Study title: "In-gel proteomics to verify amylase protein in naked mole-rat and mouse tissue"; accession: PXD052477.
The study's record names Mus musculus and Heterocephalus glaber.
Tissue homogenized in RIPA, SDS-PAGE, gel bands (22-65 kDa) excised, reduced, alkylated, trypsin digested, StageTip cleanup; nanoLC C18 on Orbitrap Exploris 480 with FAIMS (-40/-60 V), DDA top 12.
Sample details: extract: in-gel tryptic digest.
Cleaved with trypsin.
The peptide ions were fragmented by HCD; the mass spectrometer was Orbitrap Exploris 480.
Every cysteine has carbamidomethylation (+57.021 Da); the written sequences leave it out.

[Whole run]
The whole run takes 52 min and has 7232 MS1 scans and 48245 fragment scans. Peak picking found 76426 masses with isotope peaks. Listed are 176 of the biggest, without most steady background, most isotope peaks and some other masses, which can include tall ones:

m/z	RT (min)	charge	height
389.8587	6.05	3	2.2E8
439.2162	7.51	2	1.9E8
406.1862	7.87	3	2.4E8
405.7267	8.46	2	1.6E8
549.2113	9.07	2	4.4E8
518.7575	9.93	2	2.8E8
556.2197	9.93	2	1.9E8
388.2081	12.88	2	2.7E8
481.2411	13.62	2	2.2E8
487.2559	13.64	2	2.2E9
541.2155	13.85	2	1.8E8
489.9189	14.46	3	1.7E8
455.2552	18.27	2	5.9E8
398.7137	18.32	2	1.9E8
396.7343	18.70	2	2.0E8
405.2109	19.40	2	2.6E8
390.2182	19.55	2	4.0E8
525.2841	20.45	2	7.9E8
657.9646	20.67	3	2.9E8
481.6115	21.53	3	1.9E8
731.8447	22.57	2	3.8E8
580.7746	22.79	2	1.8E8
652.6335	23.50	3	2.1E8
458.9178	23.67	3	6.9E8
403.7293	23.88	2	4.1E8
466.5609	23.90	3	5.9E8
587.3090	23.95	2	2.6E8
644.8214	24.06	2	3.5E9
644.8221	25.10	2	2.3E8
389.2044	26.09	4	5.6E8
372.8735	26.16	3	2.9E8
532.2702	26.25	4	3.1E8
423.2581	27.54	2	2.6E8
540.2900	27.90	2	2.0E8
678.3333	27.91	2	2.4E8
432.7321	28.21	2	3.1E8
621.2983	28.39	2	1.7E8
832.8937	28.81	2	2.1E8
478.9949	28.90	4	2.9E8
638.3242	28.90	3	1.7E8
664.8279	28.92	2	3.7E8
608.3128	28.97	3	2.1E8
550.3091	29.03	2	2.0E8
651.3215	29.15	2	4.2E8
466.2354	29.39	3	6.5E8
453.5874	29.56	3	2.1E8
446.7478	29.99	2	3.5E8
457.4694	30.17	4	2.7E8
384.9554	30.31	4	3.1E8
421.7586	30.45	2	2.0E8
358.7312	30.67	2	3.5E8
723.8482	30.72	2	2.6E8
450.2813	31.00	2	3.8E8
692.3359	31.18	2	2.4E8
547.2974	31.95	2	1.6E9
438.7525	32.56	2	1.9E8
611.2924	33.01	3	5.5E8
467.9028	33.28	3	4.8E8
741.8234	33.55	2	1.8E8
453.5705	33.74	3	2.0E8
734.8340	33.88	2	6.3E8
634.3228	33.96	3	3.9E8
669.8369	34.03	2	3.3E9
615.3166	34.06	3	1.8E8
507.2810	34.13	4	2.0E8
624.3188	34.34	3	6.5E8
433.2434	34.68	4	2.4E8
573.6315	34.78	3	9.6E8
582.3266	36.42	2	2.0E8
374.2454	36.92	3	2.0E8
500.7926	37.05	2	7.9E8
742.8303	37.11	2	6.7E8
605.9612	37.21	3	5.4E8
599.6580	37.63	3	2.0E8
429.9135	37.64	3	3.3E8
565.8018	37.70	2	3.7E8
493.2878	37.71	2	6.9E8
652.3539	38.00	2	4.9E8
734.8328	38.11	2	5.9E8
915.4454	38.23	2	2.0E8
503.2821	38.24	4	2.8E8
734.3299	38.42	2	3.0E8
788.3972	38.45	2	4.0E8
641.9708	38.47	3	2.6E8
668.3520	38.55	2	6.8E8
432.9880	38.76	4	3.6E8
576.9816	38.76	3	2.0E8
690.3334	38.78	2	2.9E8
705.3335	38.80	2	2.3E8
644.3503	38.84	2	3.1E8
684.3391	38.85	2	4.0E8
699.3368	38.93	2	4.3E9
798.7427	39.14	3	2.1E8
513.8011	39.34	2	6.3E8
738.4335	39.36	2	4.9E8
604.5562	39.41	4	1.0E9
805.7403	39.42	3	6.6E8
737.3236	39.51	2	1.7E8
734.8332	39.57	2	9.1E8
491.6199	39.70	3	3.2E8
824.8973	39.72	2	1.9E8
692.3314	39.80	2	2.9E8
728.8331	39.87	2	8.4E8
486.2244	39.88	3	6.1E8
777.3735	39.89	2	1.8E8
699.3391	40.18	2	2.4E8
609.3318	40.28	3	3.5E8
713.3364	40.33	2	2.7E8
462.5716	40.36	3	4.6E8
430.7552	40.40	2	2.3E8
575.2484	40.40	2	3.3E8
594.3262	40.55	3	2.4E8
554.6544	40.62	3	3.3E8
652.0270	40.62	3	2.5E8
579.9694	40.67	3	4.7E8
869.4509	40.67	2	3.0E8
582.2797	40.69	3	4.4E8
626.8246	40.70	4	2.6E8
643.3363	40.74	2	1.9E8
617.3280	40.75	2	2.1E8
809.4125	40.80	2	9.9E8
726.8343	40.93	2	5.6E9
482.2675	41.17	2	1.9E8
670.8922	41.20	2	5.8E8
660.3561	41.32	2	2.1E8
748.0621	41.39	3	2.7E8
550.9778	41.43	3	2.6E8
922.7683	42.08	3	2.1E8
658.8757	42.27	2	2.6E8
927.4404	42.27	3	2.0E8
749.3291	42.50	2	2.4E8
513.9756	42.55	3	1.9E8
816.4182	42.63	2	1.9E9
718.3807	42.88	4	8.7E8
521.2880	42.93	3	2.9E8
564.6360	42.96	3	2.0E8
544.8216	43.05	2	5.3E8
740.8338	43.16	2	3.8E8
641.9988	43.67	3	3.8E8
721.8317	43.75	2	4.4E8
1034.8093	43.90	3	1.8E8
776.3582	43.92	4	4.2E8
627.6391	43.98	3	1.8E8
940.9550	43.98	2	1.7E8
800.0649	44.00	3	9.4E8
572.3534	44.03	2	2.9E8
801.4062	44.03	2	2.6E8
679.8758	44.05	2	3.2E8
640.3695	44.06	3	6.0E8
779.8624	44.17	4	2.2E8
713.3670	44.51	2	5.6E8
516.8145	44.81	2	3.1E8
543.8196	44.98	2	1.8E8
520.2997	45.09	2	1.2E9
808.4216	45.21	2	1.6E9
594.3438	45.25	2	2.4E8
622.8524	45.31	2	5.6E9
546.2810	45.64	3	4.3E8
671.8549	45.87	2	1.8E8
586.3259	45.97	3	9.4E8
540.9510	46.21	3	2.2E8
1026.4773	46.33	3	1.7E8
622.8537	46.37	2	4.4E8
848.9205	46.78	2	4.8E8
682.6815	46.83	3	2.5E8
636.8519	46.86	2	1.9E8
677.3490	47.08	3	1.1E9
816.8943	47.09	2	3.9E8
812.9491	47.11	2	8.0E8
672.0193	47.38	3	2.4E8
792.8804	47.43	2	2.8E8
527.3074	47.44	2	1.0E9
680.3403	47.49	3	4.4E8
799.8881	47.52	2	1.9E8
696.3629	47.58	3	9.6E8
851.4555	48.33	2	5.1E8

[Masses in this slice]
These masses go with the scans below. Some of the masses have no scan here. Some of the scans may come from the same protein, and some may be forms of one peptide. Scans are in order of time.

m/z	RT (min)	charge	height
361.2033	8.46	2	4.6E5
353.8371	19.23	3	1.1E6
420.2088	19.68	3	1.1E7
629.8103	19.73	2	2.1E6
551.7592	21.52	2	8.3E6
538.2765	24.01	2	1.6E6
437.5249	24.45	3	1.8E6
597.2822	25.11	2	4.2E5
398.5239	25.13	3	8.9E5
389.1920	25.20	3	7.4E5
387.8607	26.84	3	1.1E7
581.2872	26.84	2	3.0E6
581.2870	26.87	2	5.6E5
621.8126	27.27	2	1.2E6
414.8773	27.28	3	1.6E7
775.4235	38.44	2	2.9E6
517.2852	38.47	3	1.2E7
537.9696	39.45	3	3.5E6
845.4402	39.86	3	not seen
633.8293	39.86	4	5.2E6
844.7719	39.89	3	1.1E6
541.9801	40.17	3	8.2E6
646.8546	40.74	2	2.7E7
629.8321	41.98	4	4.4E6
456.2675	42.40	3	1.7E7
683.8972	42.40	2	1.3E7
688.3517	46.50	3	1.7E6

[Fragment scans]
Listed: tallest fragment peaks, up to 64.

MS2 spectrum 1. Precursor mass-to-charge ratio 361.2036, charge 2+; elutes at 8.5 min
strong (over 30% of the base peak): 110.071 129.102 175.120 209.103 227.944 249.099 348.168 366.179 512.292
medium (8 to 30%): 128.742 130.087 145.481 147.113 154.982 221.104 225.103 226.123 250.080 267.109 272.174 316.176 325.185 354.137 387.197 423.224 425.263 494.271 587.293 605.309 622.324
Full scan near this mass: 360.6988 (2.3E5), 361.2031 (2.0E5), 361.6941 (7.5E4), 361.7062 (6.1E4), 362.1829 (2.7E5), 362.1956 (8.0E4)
Explained peaks: nothing assigned
Suggested sequence: no peptide assigned

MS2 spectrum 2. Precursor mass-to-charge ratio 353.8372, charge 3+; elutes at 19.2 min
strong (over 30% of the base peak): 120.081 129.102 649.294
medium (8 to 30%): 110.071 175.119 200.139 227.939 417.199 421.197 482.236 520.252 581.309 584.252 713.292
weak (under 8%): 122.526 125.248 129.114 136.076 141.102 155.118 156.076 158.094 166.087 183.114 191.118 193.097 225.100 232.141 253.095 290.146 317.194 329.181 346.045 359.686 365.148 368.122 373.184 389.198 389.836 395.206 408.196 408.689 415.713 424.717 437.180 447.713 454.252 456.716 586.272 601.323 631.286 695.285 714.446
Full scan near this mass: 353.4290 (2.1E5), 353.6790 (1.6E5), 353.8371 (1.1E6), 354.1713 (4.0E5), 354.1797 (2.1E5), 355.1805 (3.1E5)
Explained peaks: y1 at 175.119, y2 at 290.146, y3 at 437.180, y4 at 584.252, y5 at 713.292, y6²⁺ at 421.197, y7²⁺ at 456.716, y1-NH3 at 158.094, y3-CH4SO at 373.184, y4-CH4SO at 520.252, y5-CH4SO at 649.294, y5-H2O at 695.285, y6-CH4SO²⁺ at 389.198, y7-CH4SO²⁺ at 424.717, y7-H2O²⁺ at 447.713, a2 at 191.118, internal AKE at 329.181, Imm-F at 120.081, Imm-R at 129.114
Suggested sequence: FAKEFM(ox)DR (secure)

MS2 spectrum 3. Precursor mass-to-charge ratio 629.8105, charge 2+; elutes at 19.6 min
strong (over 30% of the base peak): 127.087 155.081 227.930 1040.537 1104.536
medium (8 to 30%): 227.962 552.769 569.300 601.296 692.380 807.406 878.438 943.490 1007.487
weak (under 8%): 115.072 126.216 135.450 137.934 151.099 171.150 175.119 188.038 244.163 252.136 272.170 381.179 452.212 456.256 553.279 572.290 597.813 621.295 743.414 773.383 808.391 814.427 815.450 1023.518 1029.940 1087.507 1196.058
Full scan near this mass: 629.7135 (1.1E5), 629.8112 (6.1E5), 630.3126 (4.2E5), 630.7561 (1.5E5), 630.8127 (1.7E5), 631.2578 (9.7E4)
Explained peaks: y1 at 175.119, y5 at 692.380, y6 at 807.406, y7 at 878.438, y8 at 1007.487, y9 at 1104.536, y9²⁺ at 552.769, y10²⁺ at 601.296, b2 at 155.081, b3 at 252.136, b4 at 381.179, b5 at 452.212, y8-CH4SO at 943.490, y9-CH4SO at 1040.537, y9-NH3 at 1087.507, y10-CH4SO²⁺ at 569.300, a2 at 127.087, parent-CH4SO²⁺ at 597.813, parent-NH3²⁺ at 621.295
Suggested sequence: GPPEADELM(ox)KR (secure)

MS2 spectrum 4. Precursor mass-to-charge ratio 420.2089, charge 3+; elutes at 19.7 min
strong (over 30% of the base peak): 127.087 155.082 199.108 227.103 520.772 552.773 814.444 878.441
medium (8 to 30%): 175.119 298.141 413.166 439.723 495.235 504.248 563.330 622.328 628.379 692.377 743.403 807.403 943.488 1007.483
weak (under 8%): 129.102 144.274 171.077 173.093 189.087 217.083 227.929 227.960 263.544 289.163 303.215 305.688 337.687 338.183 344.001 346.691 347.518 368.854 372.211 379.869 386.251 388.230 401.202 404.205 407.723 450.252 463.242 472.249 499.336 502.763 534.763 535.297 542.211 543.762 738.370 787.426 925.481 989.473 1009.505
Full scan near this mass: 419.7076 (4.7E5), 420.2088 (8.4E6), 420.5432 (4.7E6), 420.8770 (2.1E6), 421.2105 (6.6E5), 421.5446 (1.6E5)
The same neutral mass as scan 3, in a different charge state and at about the same time. Recurring here: scan 3's b2, y1, y5, y6, y7, y8 and y9²⁺.
Explained peaks: y1 at 175.119, y2 at 303.215, y3 at 450.252, y4 at 563.330, y5 at 692.377, y5²⁺ at 346.691, y6 at 807.403, y6²⁺ at 404.205, y7 at 878.441, y7²⁺ at 439.723, y8 at 1007.483, y8²⁺ at 504.248, y9²⁺ at 552.773, y10³⁺ at 401.202, b2 at 155.082, y3-CH4SO at 386.251, y4-CH4SO at 499.336, y5-CH4SO at 628.379, y5-H2O²⁺ at 337.687, y5-NH3²⁺ at 338.183, y6-CH4SO at 743.403, y7-CH4SO at 814.444, y7-CH4SO²⁺ at 407.723, y8-CH4SO at 943.488, y8-H2O at 989.473, y8-CH4SO²⁺ at 472.249, y8-H2O²⁺ at 495.235, y9-CH4SO²⁺ at 520.772, y9-H2O²⁺ at 543.762, a2 at 127.087, internal PE-CO at 199.108, internal PE at 227.103, internal PEA at 298.141, internal PEAD at 413.166, internal PEADE at 542.211
Suggested sequence: GPPEADELM(ox)KR (secure)
Probably mixed in: TDSFVGGR/2 at m/z 419.71, with b2 at 217.083, y3 at 289.163, y4 at 388.230, y5 at 535.297, y6 at 622.328

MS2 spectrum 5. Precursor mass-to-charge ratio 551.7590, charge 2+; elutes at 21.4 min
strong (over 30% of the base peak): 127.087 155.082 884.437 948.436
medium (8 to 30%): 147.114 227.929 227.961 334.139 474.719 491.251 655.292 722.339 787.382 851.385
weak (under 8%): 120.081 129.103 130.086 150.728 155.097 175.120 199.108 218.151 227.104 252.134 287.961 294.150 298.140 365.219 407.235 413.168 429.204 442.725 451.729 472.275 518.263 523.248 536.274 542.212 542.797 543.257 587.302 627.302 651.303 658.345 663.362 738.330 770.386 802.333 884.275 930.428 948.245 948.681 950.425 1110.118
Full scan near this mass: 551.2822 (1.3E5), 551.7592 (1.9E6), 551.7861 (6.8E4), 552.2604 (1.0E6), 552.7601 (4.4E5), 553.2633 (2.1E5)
Against scan 4, this peptide measures about 156.10 Da lighter. The peaks in common include that scan's b2. Shifted by that mass: that scan's y2 to 147.114 (y1 here), y3 to 294.150 (y2 here), y4 to 407.235 (y3 here), y5 to 536.274 (y4 here), y6 to 651.303 (y5 here).
Explained peaks: y1 at 147.114, y2 at 294.150, y3 at 407.235, y4 at 536.274, y5 at 651.303, y6 at 722.339, y7 at 851.385, y8 at 948.436, y8²⁺ at 474.719, y9²⁺ at 523.248, b2 at 155.082, b3 at 252.134, y1-H2O at 129.103, y1-NH3 at 130.086, y4-CH4SO at 472.275, y4-H2O at 518.263, y5-CH4SO at 587.302, y6-CH4SO at 658.345, y7-CH4SO at 787.382, y8-CH4SO at 884.437, y8-H2O at 930.428, y8-CH4SO²⁺ at 442.725, y9-CH4SO²⁺ at 491.251, a2 at 127.087, internal PE-CO at 199.108, internal PE at 227.104, internal PEA at 298.140, internal PEAD at 413.168, internal PEADE at 542.212, internal PEADEL at 655.292
Suggested sequence: GPPEADELM(ox)K (secure)

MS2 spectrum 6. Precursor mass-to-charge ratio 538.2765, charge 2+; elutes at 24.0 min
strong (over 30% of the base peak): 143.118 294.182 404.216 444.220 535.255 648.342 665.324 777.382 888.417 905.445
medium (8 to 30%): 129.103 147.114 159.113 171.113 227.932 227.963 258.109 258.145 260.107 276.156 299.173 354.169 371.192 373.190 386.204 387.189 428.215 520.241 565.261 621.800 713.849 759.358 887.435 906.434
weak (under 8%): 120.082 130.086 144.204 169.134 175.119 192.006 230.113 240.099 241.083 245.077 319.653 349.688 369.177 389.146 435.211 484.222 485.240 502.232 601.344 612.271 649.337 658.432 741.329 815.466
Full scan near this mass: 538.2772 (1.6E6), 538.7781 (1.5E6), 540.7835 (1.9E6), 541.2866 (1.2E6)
Explained peaks: y1 at 147.114, y2 at 276.156, y3 at 404.216, y4 at 535.255, y5 at 648.342, y6 at 777.382, y7 at 905.445, b2 at 171.113, b3 at 299.173, b4 at 428.215, y1-H2O at 129.103, y1-NH3 at 130.086, y2-H2O at 258.145, y3-H2O at 386.204, y3-NH3 at 387.189, y7-H2O at 887.435, y7-NH3 at 888.417, y7-H2O²⁺ at 444.220, a2 at 143.118, internal QE-CO at 230.113, internal QE-H2O at 240.099, internal QE at 258.109, internal MQ at 260.107, internal QEI at 371.192, internal IMQ at 373.190, internal QEIM at 502.232
Suggested sequence: AVQEIMQEK (secure)

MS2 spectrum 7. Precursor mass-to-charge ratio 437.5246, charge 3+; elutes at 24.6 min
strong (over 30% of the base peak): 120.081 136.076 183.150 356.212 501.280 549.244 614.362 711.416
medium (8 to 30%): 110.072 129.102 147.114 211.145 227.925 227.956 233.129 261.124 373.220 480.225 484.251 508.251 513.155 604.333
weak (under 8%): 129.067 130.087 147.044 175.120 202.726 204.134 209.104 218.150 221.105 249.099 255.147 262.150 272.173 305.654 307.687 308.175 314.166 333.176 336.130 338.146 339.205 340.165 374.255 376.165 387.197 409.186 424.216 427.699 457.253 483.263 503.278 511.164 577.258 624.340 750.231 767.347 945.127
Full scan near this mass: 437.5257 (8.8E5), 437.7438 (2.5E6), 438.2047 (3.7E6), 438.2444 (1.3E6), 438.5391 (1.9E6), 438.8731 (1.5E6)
Explained peaks: nothing assigned
Suggested sequence: unidentified

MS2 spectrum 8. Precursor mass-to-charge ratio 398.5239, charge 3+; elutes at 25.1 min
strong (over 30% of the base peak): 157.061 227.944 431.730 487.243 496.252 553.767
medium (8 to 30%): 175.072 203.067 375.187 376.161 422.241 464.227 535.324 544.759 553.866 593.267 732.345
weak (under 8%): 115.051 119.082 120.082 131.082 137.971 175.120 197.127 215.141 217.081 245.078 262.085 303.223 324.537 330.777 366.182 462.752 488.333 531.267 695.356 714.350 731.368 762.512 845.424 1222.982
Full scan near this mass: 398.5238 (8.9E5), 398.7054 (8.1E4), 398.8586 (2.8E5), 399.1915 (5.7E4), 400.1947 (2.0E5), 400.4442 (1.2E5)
Explained peaks: y1 at 175.120, y3 at 464.227, y4 at 593.267, y5²⁺ at 375.187, y6²⁺ at 431.730, y7²⁺ at 496.252, y8²⁺ at 553.767, b2 at 203.067, y2-NH3 at 376.161, y5-H2O at 731.368, y5-NH3 at 732.345, y5-H2O²⁺ at 366.182, y6-NH3 at 845.424, y7-H2O²⁺ at 487.243, y8-H2O²⁺ at 544.759, a2 at 175.072, internal DE-CO at 217.081, internal DE at 245.078
Suggested sequence: SDELREAW(diox)R (probable)

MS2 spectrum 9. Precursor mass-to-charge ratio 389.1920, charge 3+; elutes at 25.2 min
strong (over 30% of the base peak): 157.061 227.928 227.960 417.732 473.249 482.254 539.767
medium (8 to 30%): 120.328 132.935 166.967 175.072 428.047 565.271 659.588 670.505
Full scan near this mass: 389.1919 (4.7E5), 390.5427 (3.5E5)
Compared with scan 8, the neutral mass is about 28.00 Da lighter. Moved by the same mass, divided by the ion's charge: that scan's y4 to 565.271, y6²⁺ to 417.732, y7²⁺ to 482.254, y8²⁺ to 539.767.
Explained peaks: y4 at 565.271, y6²⁺ at 417.732, y7²⁺ at 482.254, y8²⁺ at 539.767, y7-H2O²⁺ at 473.249, a2 at 175.072
Suggested sequence: SDELREAW(kyn)R (probable)

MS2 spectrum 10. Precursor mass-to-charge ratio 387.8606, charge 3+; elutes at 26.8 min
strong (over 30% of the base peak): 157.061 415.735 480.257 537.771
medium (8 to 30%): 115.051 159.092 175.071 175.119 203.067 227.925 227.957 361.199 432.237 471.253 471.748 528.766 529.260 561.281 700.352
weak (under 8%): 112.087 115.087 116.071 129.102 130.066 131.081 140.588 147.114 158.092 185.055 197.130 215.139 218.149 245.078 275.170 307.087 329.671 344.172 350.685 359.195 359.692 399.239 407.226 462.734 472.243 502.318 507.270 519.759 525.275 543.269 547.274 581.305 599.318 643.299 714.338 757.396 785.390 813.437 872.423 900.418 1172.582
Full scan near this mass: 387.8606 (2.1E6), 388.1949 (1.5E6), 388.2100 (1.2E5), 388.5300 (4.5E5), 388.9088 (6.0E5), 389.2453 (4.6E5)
Relative to scan 9, the neutral mass is about 3.99 Da lighter. Moved by the same mass, divided by the ion's charge: that scan's y4 to 561.281, y6²⁺ to 415.735, y7²⁺ to 480.257, y8²⁺ to 537.771.
Explained peaks: y1 at 175.119, y2 at 361.199, y3 at 432.237, y4 at 561.281, y5²⁺ at 359.195, y6²⁺ at 415.735, y7²⁺ at 480.257, y8²⁺ at 537.771, b2 at 203.067, y1-NH3 at 158.092, y2-NH3 at 344.172, y4-H2O at 543.269, y5-NH3 at 700.352, y6-NH3 at 813.437, y6-NH3²⁺ at 407.226, y7-H2O²⁺ at 471.253, y7-NH3²⁺ at 471.748, y8-H2O²⁺ at 528.766, y8-NH3²⁺ at 529.260, b2-H2O at 185.055, a2 at 175.071, internal DE at 245.078, internal ELR at 399.239, Imm-R-NH3 at 112.087, Imm-W at 159.092
Suggested sequence: SDELREAWR (secure)

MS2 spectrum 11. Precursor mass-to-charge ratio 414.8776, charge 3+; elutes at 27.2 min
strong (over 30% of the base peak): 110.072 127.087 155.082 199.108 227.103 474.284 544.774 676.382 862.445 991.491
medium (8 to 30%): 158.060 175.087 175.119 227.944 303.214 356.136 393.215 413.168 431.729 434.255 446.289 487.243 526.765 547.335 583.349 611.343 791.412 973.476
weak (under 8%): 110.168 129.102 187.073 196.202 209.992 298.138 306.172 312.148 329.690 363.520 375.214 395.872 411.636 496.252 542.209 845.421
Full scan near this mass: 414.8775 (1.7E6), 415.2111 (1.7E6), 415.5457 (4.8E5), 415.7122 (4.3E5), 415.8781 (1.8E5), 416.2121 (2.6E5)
Against scan 4, the neutral mass is about 15.99 Da lighter. The peaks in common include scan 4's b2, y1 and y2. Shifted by that mass: scan 4's y3 to 434.255, y4 to 547.335, y5 to 676.382, y6 to 791.412, y7 to 862.445.
Explained peaks: y1 at 175.119, y2 at 303.214, y3 at 434.255, y4 at 547.335, y5 at 676.382, y6 at 791.412, y7 at 862.445, y7²⁺ at 431.729, y8 at 991.491, y8²⁺ at 496.252, y9²⁺ at 544.774, y9³⁺ at 363.520, y10³⁺ at 395.872, b2 at 155.082, y5-H2O²⁺ at 329.690, y7-NH3 at 845.421, y8-H2O at 973.476, y8-H2O²⁺ at 487.243, a2 at 127.087, internal AD at 187.073, internal PE-CO at 199.108, internal PE at 227.103, internal PEA at 298.138, internal PEAD at 413.168, internal PEADE at 542.209
Suggested sequence: GPPEADELMKR (secure)

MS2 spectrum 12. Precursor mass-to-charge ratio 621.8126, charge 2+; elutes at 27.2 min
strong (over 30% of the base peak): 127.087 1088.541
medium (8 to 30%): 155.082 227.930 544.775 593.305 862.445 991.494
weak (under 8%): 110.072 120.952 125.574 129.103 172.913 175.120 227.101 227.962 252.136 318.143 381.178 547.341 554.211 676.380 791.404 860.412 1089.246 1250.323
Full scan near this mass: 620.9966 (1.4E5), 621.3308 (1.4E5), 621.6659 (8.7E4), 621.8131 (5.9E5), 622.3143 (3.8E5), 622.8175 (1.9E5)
The same neutral mass as scan 11, at another charge and at about the same time. Recurring here: scan 11's b2, y1, y4, y5, y6, y7, y8 and y9²⁺.
Explained peaks: y1 at 175.120, y4 at 547.341, y5 at 676.380, y6 at 791.404, y7 at 862.445, y8 at 991.494, y9 at 1088.541, y9²⁺ at 544.775, y10²⁺ at 593.305, b2 at 155.082, b3 at 252.136, b4 at 381.178, a2 at 127.087, internal PE at 227.101
Suggested sequence: GPPEADELMKR (secure)

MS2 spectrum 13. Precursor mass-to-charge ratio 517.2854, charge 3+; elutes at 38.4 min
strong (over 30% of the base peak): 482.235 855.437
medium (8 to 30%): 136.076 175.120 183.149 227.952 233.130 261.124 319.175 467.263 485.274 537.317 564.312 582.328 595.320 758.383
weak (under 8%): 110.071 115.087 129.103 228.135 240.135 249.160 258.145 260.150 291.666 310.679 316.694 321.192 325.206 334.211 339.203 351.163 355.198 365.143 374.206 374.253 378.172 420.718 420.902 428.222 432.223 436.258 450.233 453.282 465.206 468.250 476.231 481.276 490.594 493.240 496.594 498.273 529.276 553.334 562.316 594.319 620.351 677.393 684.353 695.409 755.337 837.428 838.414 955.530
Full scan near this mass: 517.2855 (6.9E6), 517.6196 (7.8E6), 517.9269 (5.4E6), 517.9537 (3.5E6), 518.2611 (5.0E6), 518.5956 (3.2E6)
Explained peaks: y1 at 175.120, y3 at 319.175, y4 at 482.235, y5 at 595.320, y6 at 758.383, y7 at 855.437, y7²⁺ at 428.222, b2 at 258.145, b4 at 485.274, b5 at 582.328, b5²⁺ at 291.666, b6 at 695.409, b8 at 955.530, y4-NH3 at 465.206, y7-H2O at 837.428, y7-NH3 at 838.414, b2-H2O at 240.135, b3-H2O at 339.203, b4-H2O at 467.263, b4-NH3 at 468.250, b5-H2O at 564.312, b6-H2O at 677.393, internal VQ at 228.135, internal PY-CO at 233.130, internal PY at 261.124, internal IPY at 374.206, internal QPIP at 436.258, internal KVQP at 453.282, Imm-Y at 136.076
Suggested sequence: EKVQPIPYIYGSR (secure)

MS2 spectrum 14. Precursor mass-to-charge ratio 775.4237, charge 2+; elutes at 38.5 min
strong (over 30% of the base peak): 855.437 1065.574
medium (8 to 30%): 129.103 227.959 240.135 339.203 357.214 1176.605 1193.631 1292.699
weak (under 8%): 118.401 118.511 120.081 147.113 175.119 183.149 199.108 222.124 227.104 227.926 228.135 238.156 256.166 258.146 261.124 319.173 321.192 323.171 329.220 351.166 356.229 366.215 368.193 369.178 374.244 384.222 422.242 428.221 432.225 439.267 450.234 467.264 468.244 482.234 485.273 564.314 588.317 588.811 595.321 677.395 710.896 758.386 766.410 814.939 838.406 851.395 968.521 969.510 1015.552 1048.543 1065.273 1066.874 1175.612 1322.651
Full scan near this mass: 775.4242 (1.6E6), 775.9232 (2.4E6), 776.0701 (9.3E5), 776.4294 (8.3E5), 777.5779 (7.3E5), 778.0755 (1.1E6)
Same neutral mass as scan 13, in a different charge state and at about the same time. Shared peaks include scan 13's b4, y1, y3, y4, y5, y6, y7 and y7²⁺.
Explained peaks: y1 at 175.119, y3 at 319.173, y4 at 482.234, y5 at 595.321, y6 at 758.386, y7 at 855.437, y7²⁺ at 428.221, y8 at 968.521, y9 at 1065.574, y10 at 1193.631, y11 at 1292.699, y12²⁺ at 710.896, b2 at 258.146, b3 at 357.214, b4 at 485.273, y7-NH3 at 838.406, y9-NH3 at 1048.543, y10-H2O at 1175.612, y10-NH3 at 1176.605, y10-H2O²⁺ at 588.317, y10-NH3²⁺ at 588.811, b2-H2O at 240.135, b3-H2O at 339.203, b4-H2O at 467.264, b4-NH3 at 468.244, b5-H2O at 564.314, b6-H2O at 677.395, a3 at 329.220, internal VQ at 228.135, internal PY at 261.124, internal KVQ at 356.229
Suggested sequence: EKVQPIPYIYGSR (secure)

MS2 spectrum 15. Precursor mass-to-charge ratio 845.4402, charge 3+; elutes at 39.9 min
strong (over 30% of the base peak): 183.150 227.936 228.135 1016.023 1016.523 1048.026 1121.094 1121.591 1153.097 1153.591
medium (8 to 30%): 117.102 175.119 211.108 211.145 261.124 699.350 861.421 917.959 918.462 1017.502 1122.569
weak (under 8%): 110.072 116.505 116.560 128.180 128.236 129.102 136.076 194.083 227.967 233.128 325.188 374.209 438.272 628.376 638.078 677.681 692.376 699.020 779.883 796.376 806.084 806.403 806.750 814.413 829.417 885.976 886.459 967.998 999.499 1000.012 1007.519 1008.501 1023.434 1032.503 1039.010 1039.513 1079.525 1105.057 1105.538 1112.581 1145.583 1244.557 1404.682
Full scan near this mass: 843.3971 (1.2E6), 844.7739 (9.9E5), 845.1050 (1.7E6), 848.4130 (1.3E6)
Explained peaks: y1 at 175.119, y5 at 692.376, y14²⁺ at 779.883, y15²⁺ at 861.421, y16²⁺ at 917.959, y17²⁺ at 999.499, y18²⁺ at 1048.026, y20²⁺ at 1153.097, b2 at 228.135, b3 at 325.188, b4 at 438.272, y5-CH4SO at 628.376, y12-NH3²⁺ at 699.350, y15-CH4SO²⁺ at 829.417, y18-CH4SO²⁺ at 1016.023, y18-H2O²⁺ at 1039.010, y18-NH3²⁺ at 1039.513, y20-CH4SO²⁺ at 1121.094, b2-NH3 at 211.108, internal IPY at 374.209, Imm-Y at 136.076, y16²⁺ 13C at 918.462, y18-CH4SO²⁺ 13C at 1016.523, y20-CH4SO²⁺ 13C at 1121.591, y20²⁺ 13C at 1153.591
Suggested sequence: VQPIPYIYGSRGPPEADELM(ox)KR at M+2 (probable)

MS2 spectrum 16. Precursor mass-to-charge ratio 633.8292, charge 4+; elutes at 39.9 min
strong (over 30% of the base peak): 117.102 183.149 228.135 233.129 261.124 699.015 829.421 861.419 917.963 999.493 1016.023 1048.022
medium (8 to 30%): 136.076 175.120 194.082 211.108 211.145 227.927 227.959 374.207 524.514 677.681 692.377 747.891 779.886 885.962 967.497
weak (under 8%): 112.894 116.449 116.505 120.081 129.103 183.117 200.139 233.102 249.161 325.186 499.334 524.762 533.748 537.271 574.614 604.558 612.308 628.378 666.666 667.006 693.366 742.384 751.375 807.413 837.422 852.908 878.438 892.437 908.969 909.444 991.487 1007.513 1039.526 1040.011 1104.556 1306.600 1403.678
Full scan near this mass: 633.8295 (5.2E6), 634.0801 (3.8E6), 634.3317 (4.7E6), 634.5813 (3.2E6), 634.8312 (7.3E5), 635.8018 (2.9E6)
Relative to scan 3, this peptide measures about 1273.68 Da heavier. Shared peaks include scan 3's y1, y5, y6 and y7.
Explained peaks: y1 at 175.120, y5 at 692.377, y6 at 807.413, y7 at 878.438, y13²⁺ at 751.375, y14²⁺ at 779.886, y15²⁺ at 861.419, y15³⁺ at 574.614, y16²⁺ at 917.963, y16³⁺ at 612.308, y17²⁺ at 999.493, y17³⁺ at 666.666, y18²⁺ at 1048.022, y18³⁺ at 699.015, b2 at 228.135, b3 at 325.186, y4-CH4SO at 499.334, y5-CH4SO at 628.378, y14-CH4SO²⁺ at 747.891, y15-CH4SO²⁺ at 829.421, y15-NH3²⁺ at 852.908, y16-CH4SO²⁺ at 885.962, y16-NH3²⁺ at 909.444, y17-CH4SO²⁺ at 967.497, y18-CH4SO²⁺ at 1016.023, b2-NH3 at 211.108, a2 at 200.139, internal PI-CO at 183.149, internal PI at 211.145, internal PY-CO at 233.129, internal PY at 261.124, internal IPY at 374.207, internal PYIY at 537.271, Imm-Y at 136.076, y17³⁺ 13C at 667.006
Suggested sequence: VQPIPYIYGSRGPPEADELM(ox)KR (secure)

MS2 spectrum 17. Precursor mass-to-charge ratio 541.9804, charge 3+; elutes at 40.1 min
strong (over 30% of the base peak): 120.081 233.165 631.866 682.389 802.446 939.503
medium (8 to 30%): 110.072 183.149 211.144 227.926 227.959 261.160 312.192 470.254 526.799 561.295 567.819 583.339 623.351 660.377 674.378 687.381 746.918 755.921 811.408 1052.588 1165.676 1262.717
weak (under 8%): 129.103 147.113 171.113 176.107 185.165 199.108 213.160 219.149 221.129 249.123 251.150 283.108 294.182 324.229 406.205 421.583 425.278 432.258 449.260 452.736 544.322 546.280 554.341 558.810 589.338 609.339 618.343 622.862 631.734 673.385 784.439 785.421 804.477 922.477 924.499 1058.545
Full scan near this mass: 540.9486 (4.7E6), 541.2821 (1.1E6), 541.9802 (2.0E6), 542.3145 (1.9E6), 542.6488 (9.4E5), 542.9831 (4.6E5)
Explained peaks: y1 at 147.113, y3 at 432.258, y4 at 561.295, y5 at 674.378, y6 at 802.446, y7 at 939.503, y7²⁺ at 470.254, y8 at 1052.588, y8²⁺ at 526.799, y9 at 1165.676, y9²⁺ at 583.339, y10 at 1262.717, y10²⁺ at 631.866, y10³⁺ at 421.583, y11²⁺ at 682.389, y12²⁺ at 755.921, b2 at 261.160, y1-H2O at 129.103, y6-H2O at 784.439, y6-NH3 at 785.421, y7-NH3 at 922.477, y10-H2O²⁺ at 622.862, y10-NH3²⁺ at 623.351, y11-H2O²⁺ at 673.385, y12-H2O²⁺ at 746.918, b5-H2O at 554.341, b7-H2O at 804.477, a2 at 233.165, internal TP-CO at 171.113, internal PL-CO at 183.149, internal TP at 199.108, internal PL at 211.144, internal FT-CO at 221.129, internal FT at 249.123, internal LH at 251.150, internal TPL-H2O at 294.182, internal TPL at 312.192, internal PLL at 324.229, internal TPLL at 425.278, Imm-H at 110.072, Imm-F at 120.081
Suggested sequence: IFTPLLHQIEREK (secure)

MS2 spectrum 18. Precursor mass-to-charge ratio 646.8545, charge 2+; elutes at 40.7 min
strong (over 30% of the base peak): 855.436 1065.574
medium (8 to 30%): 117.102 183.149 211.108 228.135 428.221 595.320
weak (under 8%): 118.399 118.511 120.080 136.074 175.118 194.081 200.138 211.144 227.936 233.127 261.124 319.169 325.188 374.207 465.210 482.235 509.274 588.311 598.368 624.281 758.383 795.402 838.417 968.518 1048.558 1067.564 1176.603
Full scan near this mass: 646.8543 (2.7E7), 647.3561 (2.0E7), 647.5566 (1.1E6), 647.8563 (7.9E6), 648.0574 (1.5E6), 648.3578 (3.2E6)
Relative to scan 14, the neutral mass is about 257.14 Da lighter. The peaks in common include that scan's y3, y4, y5, y6, y7, y7²⁺, y8 and y9. Shifted by that mass: that scan's b4 to 228.135 (b2 here).
Explained peaks: y1 at 175.118, y3 at 319.169, y4 at 482.235, y5 at 595.320, y6 at 758.383, y7 at 855.436, y7²⁺ at 428.221, y8 at 968.518, y9 at 1065.574, b2 at 228.135, b3 at 325.188, y4-NH3 at 465.210, y7-NH3 at 838.417, y10-NH3 at 1176.603, y10-H2O²⁺ at 588.311, b2-NH3 at 211.108, a2 at 200.138, internal PI-CO at 183.149, internal PI at 211.144, internal PY-CO at 233.127, internal PY at 261.124, internal IPY at 374.207, Imm-Y at 136.074
Suggested sequence: VQPIPYIYGSR (secure)

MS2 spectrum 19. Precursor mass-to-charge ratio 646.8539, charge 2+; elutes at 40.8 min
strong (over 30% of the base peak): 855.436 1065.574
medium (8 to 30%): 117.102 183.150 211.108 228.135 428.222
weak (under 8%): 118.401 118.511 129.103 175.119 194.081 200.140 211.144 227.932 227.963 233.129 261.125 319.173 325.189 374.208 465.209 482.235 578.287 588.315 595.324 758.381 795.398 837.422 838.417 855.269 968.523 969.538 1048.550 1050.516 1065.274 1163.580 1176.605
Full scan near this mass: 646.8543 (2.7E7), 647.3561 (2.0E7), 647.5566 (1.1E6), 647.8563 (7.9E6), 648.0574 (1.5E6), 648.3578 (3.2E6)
Same precursor as scan 18 and at about the same time. Shared peaks include that scan's y3, y4, y5, y6, y7, y7²⁺, y8 and y9.
Explained peaks: y1 at 175.119, y3 at 319.173, y4 at 482.235, y5 at 595.324, y6 at 758.381, y7 at 855.436, y7²⁺ at 428.222, y8 at 968.523, y9 at 1065.574, b2 at 228.135, b3 at 325.189, y4-NH3 at 465.209, y5-NH3 at 578.287, y7-H2O at 837.422, y7-NH3 at 838.417, y9-NH3 at 1048.550, y10-NH3 at 1176.605, y10-H2O²⁺ at 588.315, b2-NH3 at 211.108, a2 at 200.140, internal PI-CO at 183.150, internal PI at 211.144, internal PY-CO at 233.129, internal PY at 261.125, internal IPY at 374.208
Suggested sequence: VQPIPYIYGSR (secure)

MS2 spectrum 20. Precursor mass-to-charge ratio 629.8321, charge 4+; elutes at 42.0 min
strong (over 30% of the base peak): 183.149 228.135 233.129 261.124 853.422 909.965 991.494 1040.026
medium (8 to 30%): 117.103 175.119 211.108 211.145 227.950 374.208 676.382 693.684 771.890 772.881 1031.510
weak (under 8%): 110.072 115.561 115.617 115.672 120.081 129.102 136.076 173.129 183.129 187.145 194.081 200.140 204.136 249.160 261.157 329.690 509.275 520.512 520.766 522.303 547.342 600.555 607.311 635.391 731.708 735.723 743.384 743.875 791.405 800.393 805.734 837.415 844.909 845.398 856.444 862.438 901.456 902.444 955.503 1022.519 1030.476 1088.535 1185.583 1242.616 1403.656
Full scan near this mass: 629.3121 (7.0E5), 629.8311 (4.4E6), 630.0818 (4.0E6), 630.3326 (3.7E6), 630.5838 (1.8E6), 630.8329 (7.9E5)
Compared with scan 16, the neutral mass is about 15.99 Da lighter. Recurring here: scan 16's b2 and y1. Shifted by that mass, divided by the ion's charge: scan 16's y5 to 676.382, y7 to 862.438, y13²⁺ to 743.384, y14²⁺ to 771.890, y15²⁺ to 853.422.
Explained peaks: y1 at 175.119, y4 at 547.342, y5 at 676.382, y6 at 791.405, y7 at 862.438, y8 at 991.494, y9 at 1088.535, y10 at 1185.583, y11 at 1242.616, y13²⁺ at 743.384, y14²⁺ at 771.890, y15²⁺ at 853.422, y16²⁺ at 909.965, y18²⁺ at 1040.026, y18³⁺ at 693.684, b2 at 228.135, y5-H2O²⁺ at 329.690, y15-NH3²⁺ at 844.909, y16-NH3²⁺ at 901.456, y18-NH3²⁺ at 1031.510, b2-NH3 at 211.108, a2 at 200.140, internal PI-CO at 183.149, internal PI at 211.145, internal PY-CO at 233.129, internal PY at 261.124, internal IPY at 374.208, Imm-Y at 136.076
Suggested sequence: VQPIPYIYGSRGPPEADELMKR (secure)

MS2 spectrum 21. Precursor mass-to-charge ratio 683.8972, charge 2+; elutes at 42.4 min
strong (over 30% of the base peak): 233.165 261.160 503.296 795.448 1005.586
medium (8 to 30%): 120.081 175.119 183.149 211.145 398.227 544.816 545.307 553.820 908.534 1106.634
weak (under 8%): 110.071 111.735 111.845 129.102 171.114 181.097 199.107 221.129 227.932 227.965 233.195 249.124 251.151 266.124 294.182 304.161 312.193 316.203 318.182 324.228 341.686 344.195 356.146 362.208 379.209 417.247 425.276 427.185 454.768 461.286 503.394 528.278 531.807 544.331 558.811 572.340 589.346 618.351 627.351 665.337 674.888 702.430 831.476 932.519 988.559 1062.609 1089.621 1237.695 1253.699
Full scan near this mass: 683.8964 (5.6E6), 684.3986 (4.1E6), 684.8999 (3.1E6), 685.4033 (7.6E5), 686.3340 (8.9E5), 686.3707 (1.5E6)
Relative to scan 17, this peptide measures about 257.14 Da lighter. The peaks in common include that scan's b2. Shifted by that mass, divided by the ion's charge: that scan's y3 to 175.119 (y1 here), y4 to 304.161 (y2 here), y5 to 417.247 (y3 here), y6 to 545.307 (y4 here), y7²⁺ to 341.686 (y5²⁺ here).
Explained peaks: y1 at 175.119, y2 at 304.161, y3 at 417.247, y4 at 545.307, y5²⁺ at 341.686, y6 at 795.448, y6²⁺ at 398.227, y7 at 908.534, y7²⁺ at 454.768, y8 at 1005.586, y8²⁺ at 503.296, y9 at 1106.634, y9²⁺ at 553.820, y10 at 1253.699, y10²⁺ at 627.351, b2 at 261.160, b3 at 362.208, b5 at 572.340, y4-NH3 at 528.278, y5-NH3 at 665.337, y8-NH3 at 988.559, y9-H2O²⁺ at 544.816, y10-H2O²⁺ at 618.351, b3-H2O at 344.195, a2 at 233.165, parent-H2O²⁺ at 674.888, internal TP-CO at 171.114, internal TP-H2O at 181.097, internal PL-CO at 183.149, internal TP at 199.107, internal PL at 211.145, internal FT-CO at 221.129, internal FT at 249.124, internal LH at 251.151, internal HQ at 266.124, internal TPL-H2O at 294.182, internal TPL at 312.193, internal PLL at 324.228, internal LHQ at 379.209, internal TPLL at 425.276, internal PLLH at 461.286, internal PLLHQ at 589.346, internal PLLHQI at 702.430, Imm-H at 110.071, Imm-F at 120.081
Suggested sequence: IFTPLLHQIER (secure)

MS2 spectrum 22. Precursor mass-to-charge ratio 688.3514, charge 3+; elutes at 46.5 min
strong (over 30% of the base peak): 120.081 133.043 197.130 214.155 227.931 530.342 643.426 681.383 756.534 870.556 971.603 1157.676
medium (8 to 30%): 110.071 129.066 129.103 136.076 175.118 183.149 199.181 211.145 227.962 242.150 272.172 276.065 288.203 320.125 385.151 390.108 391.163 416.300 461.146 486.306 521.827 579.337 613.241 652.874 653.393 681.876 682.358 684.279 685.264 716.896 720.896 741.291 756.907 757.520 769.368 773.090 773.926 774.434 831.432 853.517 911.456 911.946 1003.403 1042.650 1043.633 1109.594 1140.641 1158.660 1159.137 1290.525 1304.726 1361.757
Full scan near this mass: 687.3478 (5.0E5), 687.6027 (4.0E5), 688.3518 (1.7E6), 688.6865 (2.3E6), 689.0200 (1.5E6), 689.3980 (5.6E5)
Explained peaks: y1 at 175.118, y2 at 288.203, y3 at 416.300, y4 at 530.342, y5 at 643.426, y7 at 870.556, y8 at 971.603, y8²⁺ at 486.306, y9 at 1042.650, y9²⁺ at 521.827, y10 at 1157.676, y10²⁺ at 579.337, y11 at 1304.726, y11²⁺ at 652.874, y12 at 1361.757, y12²⁺ at 681.383, y13²⁺ at 716.896, y14²⁺ at 773.926, y15²⁺ at 831.432, y16²⁺ at 911.456, b2 at 242.150, y7-NH3 at 853.517, y10-NH3 at 1140.641, b3-NH3 at 385.151, b5-H2O at 613.241, b6-H2O at 684.279, b6-NH3 at 685.264, b7-H2O at 741.291, b9-H2O at 1003.403, b12-NH3 at 1290.525, a2 at 214.155, parent-H2O³⁺ at 682.358, internal AG at 129.066, internal CD at 276.065, internal GFD at 320.125, internal CDN at 390.108, internal AGFD at 391.163, internal CDNA at 461.146, Imm-F at 120.081, Imm-C(cam) at 133.043, y14²⁺ 13C at 774.434
Suggested sequence: QLCDNAGFDATNILNKLR (secure)

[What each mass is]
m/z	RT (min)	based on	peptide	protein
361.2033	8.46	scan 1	not assigned	-
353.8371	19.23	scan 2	FAKEFM(ox)DR	Gart
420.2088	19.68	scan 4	GPPEADELM(ox)KR	G6pd
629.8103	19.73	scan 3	GPPEADELM(ox)KR	G6pd
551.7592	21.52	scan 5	GPPEADELM(ox)K	G6pd
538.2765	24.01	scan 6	AVQEIMQEK	Gart
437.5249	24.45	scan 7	not assigned	-
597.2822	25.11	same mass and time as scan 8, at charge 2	SDELREAW(diox)R	G6pd
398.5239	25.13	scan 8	SDELREAW(diox)R	G6pd
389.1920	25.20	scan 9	SDELREAW(kyn)R	G6pd
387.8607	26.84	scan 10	SDELREAWR	G6pd
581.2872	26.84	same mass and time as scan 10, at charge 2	SDELREAWR	G6pd
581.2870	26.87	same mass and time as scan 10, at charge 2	SDELREAWR	G6pd
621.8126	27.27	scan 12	GPPEADELMKR	G6pd
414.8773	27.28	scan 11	GPPEADELMKR	G6pd
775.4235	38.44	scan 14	EKVQPIPYIYGSR	G6pd
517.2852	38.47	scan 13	EKVQPIPYIYGSR	G6pd
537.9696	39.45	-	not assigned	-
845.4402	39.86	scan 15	VQPIPYIYGSRGPPEADELM(ox)KR at M+2	G6pd
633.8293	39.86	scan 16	VQPIPYIYGSRGPPEADELM(ox)KR	G6pd
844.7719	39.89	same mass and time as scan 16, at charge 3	VQPIPYIYGSRGPPEADELM(ox)KR	G6pd
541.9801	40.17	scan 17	IFTPLLHQIEREK	G6pd
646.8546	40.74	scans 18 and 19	VQPIPYIYGSR	G6pd
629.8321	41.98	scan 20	VQPIPYIYGSRGPPEADELMKR	G6pd
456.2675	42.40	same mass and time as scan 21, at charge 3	IFTPLLHQIER	G6pd
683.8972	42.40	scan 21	IFTPLLHQIER	G6pd
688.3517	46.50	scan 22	QLCDNAGFDATNILNKLR	Cct7

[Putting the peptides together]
- Scans 2 and 6: 2 peptides of Trifunctional purine biosynthetic protein adenosine-3 (Gart, Q64737, Mus musculus). These scans cover residues 109-116 and 170-178 of its 1010 residues.
- Scans 3, 4, 5, 8, 9, 10, 11, 12, 13, 14, 15, 16, 17, 18, 19, 20 and 21: 8 peptides of Glucose-6-phosphate 1-dehydrogenase (G6pd, A0AAX6SHE7, Heterocephalus glaber). These scans cover residues 486-529 of its 546 residues.